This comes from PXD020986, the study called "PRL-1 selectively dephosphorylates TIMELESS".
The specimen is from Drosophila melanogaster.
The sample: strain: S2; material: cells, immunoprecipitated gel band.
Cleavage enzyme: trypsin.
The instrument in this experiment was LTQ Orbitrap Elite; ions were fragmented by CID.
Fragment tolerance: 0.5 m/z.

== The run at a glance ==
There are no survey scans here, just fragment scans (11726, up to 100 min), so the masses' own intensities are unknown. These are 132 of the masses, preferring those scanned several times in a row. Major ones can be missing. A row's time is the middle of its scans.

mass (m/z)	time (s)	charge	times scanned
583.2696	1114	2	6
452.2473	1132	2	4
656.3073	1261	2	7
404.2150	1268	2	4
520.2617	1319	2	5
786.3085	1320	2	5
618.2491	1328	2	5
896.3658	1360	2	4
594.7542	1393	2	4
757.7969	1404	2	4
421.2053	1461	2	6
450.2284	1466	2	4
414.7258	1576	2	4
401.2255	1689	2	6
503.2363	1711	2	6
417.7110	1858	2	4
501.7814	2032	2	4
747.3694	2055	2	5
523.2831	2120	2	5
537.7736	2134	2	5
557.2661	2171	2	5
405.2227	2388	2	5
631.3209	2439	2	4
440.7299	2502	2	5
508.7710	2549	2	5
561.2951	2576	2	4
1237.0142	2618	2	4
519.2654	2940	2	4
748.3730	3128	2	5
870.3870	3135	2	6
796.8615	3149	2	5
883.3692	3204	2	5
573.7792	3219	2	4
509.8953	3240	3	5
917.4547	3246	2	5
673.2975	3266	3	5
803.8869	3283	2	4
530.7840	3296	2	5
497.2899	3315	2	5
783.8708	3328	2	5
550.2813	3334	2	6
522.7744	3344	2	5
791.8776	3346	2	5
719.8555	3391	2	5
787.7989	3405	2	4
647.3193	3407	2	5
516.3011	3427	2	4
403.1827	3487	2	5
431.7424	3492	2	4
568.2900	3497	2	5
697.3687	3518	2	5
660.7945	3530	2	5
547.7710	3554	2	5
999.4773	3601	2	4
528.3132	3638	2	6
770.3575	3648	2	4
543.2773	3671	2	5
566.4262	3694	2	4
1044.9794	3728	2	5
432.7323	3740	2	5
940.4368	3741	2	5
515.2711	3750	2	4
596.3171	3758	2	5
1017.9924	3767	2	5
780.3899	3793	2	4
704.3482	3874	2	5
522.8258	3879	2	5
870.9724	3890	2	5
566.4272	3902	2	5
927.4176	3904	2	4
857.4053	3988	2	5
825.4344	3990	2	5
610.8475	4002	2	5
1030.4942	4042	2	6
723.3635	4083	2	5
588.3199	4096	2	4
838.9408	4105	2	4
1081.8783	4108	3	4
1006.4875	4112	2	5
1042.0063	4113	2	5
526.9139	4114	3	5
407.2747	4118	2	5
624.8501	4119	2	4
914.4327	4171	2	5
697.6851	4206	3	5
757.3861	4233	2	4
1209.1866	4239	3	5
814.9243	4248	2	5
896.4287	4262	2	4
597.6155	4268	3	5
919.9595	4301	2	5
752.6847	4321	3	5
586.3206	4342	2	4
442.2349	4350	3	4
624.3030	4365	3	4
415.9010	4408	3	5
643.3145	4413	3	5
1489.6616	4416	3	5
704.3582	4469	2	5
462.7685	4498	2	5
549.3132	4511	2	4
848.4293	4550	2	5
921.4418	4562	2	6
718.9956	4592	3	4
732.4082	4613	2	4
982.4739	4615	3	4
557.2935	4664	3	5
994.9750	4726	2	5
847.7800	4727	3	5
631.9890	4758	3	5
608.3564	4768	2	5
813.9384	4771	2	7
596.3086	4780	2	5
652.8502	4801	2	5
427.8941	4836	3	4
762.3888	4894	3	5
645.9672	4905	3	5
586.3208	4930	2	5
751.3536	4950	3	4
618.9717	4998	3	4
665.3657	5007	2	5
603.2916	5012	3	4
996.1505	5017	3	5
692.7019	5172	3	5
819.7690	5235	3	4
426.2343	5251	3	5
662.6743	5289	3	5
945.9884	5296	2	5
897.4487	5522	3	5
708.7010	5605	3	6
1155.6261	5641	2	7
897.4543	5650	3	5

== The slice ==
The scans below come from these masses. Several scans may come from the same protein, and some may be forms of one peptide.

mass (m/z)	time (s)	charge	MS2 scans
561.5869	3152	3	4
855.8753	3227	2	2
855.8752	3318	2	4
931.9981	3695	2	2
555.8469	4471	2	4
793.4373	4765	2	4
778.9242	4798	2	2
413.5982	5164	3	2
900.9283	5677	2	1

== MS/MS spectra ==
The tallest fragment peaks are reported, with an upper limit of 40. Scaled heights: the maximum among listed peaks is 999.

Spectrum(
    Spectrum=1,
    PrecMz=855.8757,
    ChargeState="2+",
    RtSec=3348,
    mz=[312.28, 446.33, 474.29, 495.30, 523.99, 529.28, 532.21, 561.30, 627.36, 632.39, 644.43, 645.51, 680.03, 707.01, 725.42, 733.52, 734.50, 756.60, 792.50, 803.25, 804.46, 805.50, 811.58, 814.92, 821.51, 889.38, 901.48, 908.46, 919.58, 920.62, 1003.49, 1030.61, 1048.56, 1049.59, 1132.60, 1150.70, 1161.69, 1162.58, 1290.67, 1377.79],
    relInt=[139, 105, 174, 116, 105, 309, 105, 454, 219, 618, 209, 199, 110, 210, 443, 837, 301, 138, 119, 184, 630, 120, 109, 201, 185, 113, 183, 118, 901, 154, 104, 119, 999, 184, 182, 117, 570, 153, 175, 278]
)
Annotated peaks: {"y4": 474.29, "y5 +S": 561.30, "y6 +A": 632.39, "y7 +T": 733.52, "y8 +A": 804.46, "y9 +D": 919.58, "y10 +E": 1048.56, "y11 +L": 1161.69, "y12 +E": 1290.67, "y13 +S": 1377.79, "b7": 792.50, "b11": 1150.70, "y9-H2O": 901.48, "y10-H2O": 1030.61, "b5-H2O": 532.21, "b8-H2O": 889.38, "b11-H2O": 1132.60, "y7 13C": 734.50, "y8 13C": 805.50, "y9 13C": 920.62, "y10 13C": 1049.59, "y11 13C": 1162.58}
Call: FDASELEDATASS(fo)PSR [35%] / FDASELEDATASSPS(fo)R [30%] / FDASELEDATAS(fo)SPSR [25%]
The peaks do not settle the modification site.
From: Protein timeless (tim, P49021)

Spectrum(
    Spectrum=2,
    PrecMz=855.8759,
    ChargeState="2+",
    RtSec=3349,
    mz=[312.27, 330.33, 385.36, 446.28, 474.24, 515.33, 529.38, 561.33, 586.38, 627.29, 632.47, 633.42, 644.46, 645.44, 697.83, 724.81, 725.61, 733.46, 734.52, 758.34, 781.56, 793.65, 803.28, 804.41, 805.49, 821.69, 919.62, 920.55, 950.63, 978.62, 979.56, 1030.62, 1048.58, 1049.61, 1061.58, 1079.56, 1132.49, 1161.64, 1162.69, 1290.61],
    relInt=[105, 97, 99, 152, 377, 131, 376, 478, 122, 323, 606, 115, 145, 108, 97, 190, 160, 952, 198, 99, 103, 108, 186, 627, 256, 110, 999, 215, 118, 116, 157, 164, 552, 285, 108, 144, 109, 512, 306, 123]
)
Annotated peaks: {"y4": 446.28, "y5 +S(fo)": 561.33, "y6 +A": 632.47, "y7 +T": 733.46, "y8 +A": 804.41, "y9 +D": 919.62, "y10 +E": 1048.58, "y11 +L": 1161.64, "y12 +E": 1290.61, "b9": 978.62, "b10 +T": 1079.56, "y10-H2O": 1030.62, "b10-H2O": 1061.58, "b11-H2O": 1132.49, "y6 13C": 633.42, "y7 13C": 734.52, "y8 13C": 805.49, "y9 13C": 920.55, "y10 13C": 1049.61, "y11 13C": 1162.69}
Call: FDASELEDATAS(fo)SPSR [40%] / FDASELEDATASS(fo)PSR [25%] / FDASELEDATASSPS(fo)R [25%]
The peaks do not settle the modification site.
From: Protein timeless (tim, P49021)

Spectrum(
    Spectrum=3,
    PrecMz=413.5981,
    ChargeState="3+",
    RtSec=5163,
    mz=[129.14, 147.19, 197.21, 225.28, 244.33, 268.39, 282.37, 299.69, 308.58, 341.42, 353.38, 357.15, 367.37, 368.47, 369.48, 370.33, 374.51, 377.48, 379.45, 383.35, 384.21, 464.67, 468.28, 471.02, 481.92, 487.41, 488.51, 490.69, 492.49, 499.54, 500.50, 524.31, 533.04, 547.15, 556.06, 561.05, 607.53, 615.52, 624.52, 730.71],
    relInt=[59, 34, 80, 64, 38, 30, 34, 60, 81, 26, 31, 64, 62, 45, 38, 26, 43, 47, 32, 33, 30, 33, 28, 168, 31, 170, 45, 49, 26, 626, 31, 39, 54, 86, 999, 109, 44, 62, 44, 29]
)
Annotated peaks: {"y1 +K": 147.19, "y3 +NL": 374.51, "y4 +L": 487.41, "y5 +K": 615.52, "y5++": 308.58, "y6 +D": 730.71, "y8++ +PL": 471.02, "y9++ +G": 499.54, "y10++ +L": 556.06, "b6": 624.52, "b2-NH3": 225.28, "b5-NH3": 492.49, "b10++ or y10-H2O++": 547.15, "y4 13C": 488.51}
Call: KLGPLDKLNLK [99%]
From: Protein timeless (tim, P49021)

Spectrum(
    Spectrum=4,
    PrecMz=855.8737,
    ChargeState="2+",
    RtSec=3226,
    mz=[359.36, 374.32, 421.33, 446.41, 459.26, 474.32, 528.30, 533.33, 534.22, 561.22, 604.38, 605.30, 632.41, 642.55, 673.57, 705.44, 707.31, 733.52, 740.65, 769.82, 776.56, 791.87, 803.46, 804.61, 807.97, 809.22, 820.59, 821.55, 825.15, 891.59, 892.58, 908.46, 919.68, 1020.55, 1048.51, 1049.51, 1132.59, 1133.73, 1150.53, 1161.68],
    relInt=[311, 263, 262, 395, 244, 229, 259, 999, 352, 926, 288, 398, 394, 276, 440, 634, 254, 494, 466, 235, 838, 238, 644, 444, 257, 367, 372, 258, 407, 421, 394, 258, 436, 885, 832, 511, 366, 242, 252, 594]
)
Annotated peaks: {"y3 +PSR": 359.36, "y4 +S(fo)": 474.32, "y5 +S": 561.22, "y6 +A": 632.41, "y7 +T": 733.52, "y9 +DA": 919.68, "y10 +E": 1048.51, "y11 +L": 1161.68, "b4": 421.33, "b11": 1150.53, "b11-H2O": 1132.59, "y10 13C": 1049.51, "b11-H2O 13C": 1133.73}
Call: FDASELEDATASS(fo)PSR [50%] / FDASELEDATAS(fo)SPSR [25%] / FDASELEDATASSPS(fo)R [10%]
The peaks do not settle the modification site.
From: Protein timeless (tim, P49021)

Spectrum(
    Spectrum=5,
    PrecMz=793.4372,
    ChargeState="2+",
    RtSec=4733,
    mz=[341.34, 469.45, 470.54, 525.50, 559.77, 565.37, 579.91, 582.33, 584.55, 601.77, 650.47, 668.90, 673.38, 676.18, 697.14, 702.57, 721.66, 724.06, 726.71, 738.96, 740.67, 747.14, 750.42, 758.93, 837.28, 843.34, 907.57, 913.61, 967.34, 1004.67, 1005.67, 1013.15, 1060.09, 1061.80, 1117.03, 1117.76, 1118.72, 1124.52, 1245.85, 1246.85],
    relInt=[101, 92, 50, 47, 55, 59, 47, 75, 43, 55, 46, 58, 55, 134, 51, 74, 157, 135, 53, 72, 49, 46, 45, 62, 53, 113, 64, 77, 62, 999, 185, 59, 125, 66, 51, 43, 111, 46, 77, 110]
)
Annotated peaks: {"y6": 650.47, "y7 +A": 721.66, "y9 +AD": 907.57, "y10 +P": 1004.67, "y11 +L": 1117.76, "y12 +Q": 1245.85, "b3 +(cam)-LGI": 341.34, "b4 +Q": 469.45, "b5-NH3": 565.37, "y10 13C": 1005.67}
Call: (cam)-LGIQLPADAGSIFAR [70%]
From: Protein timeless (tim, P49021), if the peptide is right

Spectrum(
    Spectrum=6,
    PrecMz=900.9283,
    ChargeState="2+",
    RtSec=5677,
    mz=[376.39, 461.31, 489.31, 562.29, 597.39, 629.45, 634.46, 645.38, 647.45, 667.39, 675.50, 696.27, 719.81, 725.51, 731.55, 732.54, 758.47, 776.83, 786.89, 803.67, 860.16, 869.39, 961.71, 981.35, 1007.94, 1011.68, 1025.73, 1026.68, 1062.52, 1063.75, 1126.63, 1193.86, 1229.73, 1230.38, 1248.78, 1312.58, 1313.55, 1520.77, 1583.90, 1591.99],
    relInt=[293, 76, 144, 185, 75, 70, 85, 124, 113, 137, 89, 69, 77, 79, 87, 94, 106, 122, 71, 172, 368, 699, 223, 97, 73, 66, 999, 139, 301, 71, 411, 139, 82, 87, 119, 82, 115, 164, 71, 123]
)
Annotated peaks: {"y9": 1025.73, "y10 +T": 1126.63, "y11 +W": 1312.58, "b4": 489.31, "b5 +W": 675.50, "b13": 1583.90, "y13-H2O++": 786.89, "b6-H2O": 758.47, "a4": 461.31, "a5": 647.45, "y9 13C": 1026.68}
Call: IPDYWTPETM(ox)YGLAK [90%]
From: Protein timeless (tim, P49021)

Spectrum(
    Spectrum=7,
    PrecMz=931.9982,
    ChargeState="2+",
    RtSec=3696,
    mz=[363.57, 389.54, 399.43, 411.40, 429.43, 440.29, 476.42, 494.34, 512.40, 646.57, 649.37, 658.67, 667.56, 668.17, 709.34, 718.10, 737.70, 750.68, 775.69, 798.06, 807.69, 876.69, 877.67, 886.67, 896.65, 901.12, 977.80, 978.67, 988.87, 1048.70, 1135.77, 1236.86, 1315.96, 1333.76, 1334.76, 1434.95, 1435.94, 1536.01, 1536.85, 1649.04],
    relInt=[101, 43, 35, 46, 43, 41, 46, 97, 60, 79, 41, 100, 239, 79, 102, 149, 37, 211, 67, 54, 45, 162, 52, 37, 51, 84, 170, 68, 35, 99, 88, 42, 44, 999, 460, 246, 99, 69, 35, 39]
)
Annotated peaks: {"y3 +EIK": 389.54, "y6 +SGI": 646.57, "y7 +E": 775.69, "y8 +T": 876.69, "y9 +T": 977.80, "y10 +A": 1048.70, "y11 +S": 1135.77, "y12 +T": 1236.86, "y13 +P": 1333.76, "y13++": 667.56, "y14 +T": 1434.95, "y14++": 718.10, "y15 +T": 1536.01, "y16 +L": 1649.04, "b4": 429.43, "b9": 886.67, "y13-H2O": 1315.96, "y13-H2O++": 658.67, "y14-H2O++": 709.34, "b4-H2O": 411.40, "b5-H2O": 512.40, "y8 13C": 877.67, "y9 13C": 978.67, "y13 13C": 1334.76, "y14 13C": 1435.94, "y15 13C": 1536.85}
Call: TLLTTPTSATTESGIEIK [99%]
From: Protein timeless (tim, P49021)

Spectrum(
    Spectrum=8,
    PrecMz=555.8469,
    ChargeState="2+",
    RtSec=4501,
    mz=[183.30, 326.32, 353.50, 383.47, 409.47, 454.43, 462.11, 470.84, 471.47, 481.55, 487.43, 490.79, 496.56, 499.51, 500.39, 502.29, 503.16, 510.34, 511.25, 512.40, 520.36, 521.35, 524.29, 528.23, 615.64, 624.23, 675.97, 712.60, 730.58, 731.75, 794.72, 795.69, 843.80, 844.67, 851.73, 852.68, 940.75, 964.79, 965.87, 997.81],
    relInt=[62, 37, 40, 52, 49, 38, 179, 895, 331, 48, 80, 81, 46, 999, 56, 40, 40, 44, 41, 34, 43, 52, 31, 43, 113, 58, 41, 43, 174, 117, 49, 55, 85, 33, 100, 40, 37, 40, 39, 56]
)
Compared with scan 3, this peptide measures about 128.09 Da lighter. Shared peaks include that scan's y4, y5, y6, y8++ and y9++. Moved by the same mass: scan 3's b6 to 496.56 (b5 here).
Annotated peaks: {"y4": 487.43, "y5 +K": 615.64, "y6 +D": 730.58, "y7 +L": 843.80, "y8 +P": 940.75, "y8++": 470.84, "y9 +G": 997.81, "y9++": 499.51, "b5": 496.56, "b8 +KLN": 851.73, "b9 +L": 964.79, "y6-H2O": 712.60, "y8-H2O++": 462.11, "y9-H2O++": 490.79, "a4": 353.50, "y7 13C": 844.67, "b8 13C": 852.68}
Call: LGPLDKLNLK [99%]
From: Protein timeless (tim, P49021)

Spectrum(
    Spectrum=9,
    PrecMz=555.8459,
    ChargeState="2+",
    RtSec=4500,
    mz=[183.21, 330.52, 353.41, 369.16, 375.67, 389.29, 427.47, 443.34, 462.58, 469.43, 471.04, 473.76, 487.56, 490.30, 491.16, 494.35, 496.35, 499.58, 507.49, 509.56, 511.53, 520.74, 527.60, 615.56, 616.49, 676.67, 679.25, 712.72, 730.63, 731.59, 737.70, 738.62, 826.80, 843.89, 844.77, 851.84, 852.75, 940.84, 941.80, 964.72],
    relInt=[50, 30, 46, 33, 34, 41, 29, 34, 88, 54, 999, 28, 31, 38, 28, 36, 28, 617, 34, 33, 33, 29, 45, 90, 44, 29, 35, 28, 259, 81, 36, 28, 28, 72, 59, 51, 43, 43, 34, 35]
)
The same precursor as scan 8 and at about the same time. The peaks in common include that scan's b9, y4, y5, y6, y7, y8, y8++ and y9++.
Annotated peaks: {"y4": 487.56, "y5 +K": 615.56, "y6 +D": 730.63, "y7 +L": 843.89, "y8 +P": 940.84, "y8++": 471.04, "y9++ +G": 499.58, "b5": 496.35, "b7 +KL": 737.70, "b8 +N": 851.84, "b9 +L": 964.72, "y4-H2O": 469.43, "y6-H2O": 712.72, "y7-NH3": 826.80, "a4": 353.41, "y5 13C": 616.49, "y6 13C": 731.59}
Call: LGPLDKLNLK [99%]
From: Protein timeless (tim, P49021)

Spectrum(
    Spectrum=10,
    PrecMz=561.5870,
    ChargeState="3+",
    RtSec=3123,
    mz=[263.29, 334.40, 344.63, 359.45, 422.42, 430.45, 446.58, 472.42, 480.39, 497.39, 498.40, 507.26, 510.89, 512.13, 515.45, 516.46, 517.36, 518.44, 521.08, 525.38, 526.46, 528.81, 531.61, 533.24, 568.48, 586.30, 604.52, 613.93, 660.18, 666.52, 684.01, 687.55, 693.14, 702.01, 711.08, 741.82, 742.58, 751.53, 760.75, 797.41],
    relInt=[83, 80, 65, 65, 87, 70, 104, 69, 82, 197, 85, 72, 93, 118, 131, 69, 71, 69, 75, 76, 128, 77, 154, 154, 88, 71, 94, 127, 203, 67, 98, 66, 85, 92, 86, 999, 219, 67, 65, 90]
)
Annotated peaks: {"y3 +PSR": 359.45, "y6 +ASS": 604.52, "y10++": 510.89, "y14++": 711.08, "b2 +FD": 263.29, "b3 +A": 334.40, "y5-H2O": 515.45, "y7-H2O": 687.55, "y13-H2O++": 666.52, "b10-H2O++": 531.61, "y9++ or y4": 446.58}
Call: FDASELEDATASSPSR [90%]
From: Protein timeless (tim, P49021)

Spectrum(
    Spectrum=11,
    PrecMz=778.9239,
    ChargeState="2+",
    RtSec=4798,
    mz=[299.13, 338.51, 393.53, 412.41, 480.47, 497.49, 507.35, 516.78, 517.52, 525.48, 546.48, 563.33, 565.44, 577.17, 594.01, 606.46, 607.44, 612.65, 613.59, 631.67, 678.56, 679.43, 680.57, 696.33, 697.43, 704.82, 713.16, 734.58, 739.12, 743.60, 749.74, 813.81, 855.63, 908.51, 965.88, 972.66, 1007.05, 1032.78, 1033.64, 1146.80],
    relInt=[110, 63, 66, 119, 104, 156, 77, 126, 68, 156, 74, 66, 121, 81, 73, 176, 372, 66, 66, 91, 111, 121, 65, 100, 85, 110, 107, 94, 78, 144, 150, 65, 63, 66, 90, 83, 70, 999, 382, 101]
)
Annotated peaks: {"y3 +FAR": 393.53, "y6 +GS(fo)I": 678.56, "y7 +A": 749.74, "y10 +PAD": 1032.78, "b4": 412.41, "b5 +L": 525.48, "b5-H2O": 507.35, "b12-H2O": 1146.80, "a5": 497.49, "y10 13C": 1033.64}
Call: LGIQLPADAGS(fo)IFAR [35%]
From: Protein timeless (tim, P49021), if the peptide is right

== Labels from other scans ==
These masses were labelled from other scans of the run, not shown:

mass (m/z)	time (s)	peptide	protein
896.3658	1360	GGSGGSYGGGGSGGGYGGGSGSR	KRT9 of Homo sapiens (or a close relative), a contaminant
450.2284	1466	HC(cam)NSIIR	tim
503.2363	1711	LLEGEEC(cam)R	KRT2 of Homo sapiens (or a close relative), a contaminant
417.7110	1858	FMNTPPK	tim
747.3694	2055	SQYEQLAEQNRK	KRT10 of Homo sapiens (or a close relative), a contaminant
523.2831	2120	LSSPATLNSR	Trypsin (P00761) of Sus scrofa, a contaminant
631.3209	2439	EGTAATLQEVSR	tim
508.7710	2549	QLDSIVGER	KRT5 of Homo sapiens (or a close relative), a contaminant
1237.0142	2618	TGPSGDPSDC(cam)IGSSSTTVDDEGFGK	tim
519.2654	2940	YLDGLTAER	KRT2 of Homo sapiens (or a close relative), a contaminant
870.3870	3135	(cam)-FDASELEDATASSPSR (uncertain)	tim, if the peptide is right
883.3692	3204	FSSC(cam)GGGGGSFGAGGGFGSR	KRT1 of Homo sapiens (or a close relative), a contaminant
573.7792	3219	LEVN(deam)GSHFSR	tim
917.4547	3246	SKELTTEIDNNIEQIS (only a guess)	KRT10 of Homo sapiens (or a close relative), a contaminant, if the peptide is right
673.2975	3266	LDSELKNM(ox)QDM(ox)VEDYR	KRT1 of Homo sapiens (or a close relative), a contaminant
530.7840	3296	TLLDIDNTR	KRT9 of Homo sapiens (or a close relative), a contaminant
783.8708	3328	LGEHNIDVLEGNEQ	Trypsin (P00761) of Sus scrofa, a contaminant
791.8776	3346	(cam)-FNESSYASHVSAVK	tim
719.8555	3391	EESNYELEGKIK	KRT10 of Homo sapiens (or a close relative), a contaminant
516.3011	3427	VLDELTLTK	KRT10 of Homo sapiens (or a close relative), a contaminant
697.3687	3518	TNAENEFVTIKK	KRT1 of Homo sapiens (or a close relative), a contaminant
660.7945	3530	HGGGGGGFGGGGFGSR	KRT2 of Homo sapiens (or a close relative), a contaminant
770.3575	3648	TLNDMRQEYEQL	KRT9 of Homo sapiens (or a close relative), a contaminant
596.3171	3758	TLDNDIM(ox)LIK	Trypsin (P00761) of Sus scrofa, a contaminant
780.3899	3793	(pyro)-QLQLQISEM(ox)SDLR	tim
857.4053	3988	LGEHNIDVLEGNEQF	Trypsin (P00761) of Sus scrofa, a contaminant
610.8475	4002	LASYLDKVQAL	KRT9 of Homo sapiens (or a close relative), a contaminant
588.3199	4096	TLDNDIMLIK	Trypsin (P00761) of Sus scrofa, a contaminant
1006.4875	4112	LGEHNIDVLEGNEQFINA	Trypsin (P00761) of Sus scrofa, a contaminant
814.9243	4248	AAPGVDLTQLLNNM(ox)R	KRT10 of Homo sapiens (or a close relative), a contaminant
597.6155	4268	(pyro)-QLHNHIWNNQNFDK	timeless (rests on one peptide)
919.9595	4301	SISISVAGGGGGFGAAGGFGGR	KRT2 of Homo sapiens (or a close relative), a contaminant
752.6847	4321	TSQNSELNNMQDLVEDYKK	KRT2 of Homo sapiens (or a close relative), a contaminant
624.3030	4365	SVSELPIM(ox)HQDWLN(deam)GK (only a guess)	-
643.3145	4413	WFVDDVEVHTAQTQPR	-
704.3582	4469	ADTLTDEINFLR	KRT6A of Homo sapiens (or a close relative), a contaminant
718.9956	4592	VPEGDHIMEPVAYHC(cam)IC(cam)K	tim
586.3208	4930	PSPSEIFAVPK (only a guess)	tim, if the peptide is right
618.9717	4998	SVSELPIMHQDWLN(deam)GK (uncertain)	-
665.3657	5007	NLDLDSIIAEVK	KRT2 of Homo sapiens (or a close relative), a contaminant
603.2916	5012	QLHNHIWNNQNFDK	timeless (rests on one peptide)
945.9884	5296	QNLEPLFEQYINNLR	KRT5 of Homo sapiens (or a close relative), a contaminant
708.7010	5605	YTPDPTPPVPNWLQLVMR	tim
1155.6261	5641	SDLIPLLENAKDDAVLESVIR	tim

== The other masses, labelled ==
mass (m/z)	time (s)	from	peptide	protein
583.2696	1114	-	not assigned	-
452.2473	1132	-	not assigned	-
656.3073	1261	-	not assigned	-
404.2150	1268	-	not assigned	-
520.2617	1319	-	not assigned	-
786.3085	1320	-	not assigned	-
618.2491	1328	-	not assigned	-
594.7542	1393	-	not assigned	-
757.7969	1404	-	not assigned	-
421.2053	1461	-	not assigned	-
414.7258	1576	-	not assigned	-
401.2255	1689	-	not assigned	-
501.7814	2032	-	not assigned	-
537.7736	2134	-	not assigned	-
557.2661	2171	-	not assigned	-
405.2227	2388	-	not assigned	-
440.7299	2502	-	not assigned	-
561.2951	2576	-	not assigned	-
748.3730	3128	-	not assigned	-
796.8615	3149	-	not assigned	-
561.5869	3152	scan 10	FDASELEDATASSPSR	tim
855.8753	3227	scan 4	FDASELEDATASS(fo)PSR (site uncertain)	tim
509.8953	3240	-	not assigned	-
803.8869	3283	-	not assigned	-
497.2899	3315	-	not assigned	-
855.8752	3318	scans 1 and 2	FDASELEDATAS(fo)SPSR (site uncertain)	tim
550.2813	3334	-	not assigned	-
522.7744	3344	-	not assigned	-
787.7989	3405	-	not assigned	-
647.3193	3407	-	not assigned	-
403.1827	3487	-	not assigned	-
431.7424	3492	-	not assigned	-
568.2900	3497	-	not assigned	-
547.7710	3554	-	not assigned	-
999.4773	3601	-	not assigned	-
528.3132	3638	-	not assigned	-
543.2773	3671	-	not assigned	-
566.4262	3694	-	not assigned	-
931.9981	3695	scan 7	TLLTTPTSATTESGIEIK	tim
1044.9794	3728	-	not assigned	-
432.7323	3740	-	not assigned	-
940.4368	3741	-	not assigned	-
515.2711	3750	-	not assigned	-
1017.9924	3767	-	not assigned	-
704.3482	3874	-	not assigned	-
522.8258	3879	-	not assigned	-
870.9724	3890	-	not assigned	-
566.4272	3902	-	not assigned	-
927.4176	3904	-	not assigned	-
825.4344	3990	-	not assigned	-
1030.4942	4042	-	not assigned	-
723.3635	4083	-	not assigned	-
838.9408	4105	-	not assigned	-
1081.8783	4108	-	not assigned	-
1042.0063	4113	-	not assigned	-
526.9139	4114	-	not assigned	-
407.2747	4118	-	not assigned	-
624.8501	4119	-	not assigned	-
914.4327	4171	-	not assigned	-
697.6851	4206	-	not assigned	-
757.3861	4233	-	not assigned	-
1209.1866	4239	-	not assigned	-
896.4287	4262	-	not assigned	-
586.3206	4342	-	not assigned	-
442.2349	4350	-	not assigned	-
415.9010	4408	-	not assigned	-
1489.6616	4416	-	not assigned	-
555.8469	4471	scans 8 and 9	LGPLDKLNLK	tim
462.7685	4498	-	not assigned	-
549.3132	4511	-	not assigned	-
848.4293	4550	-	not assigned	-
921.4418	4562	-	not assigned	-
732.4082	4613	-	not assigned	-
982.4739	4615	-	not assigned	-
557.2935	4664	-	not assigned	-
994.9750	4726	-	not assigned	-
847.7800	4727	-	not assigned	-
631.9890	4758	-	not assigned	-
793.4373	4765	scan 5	(cam)-LGIQLPADAGSIFAR (uncertain)	tim, if the peptide is right
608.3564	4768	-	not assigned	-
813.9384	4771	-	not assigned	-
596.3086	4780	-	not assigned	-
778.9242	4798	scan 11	LGIQLPADAGS(fo)IFAR (only a guess)	tim, if the peptide is right
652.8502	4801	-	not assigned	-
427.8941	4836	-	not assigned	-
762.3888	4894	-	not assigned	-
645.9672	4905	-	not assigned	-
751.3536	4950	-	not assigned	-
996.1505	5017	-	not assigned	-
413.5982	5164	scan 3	KLGPLDKLNLK	tim
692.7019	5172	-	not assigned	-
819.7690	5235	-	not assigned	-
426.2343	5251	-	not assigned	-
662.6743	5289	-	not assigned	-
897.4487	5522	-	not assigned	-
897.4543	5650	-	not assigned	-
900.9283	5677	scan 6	IPDYWTPETM(ox)YGLAK	tim

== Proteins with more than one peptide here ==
- Scans 1, 2, 3, 4, 6, 7, 8, 9 and 10: 5 peptides of Protein timeless (tim, P49021). These scans cover residues 964-981 and 1092-1133 of its 1398 residues. Scans 5 and 11 may belong here too.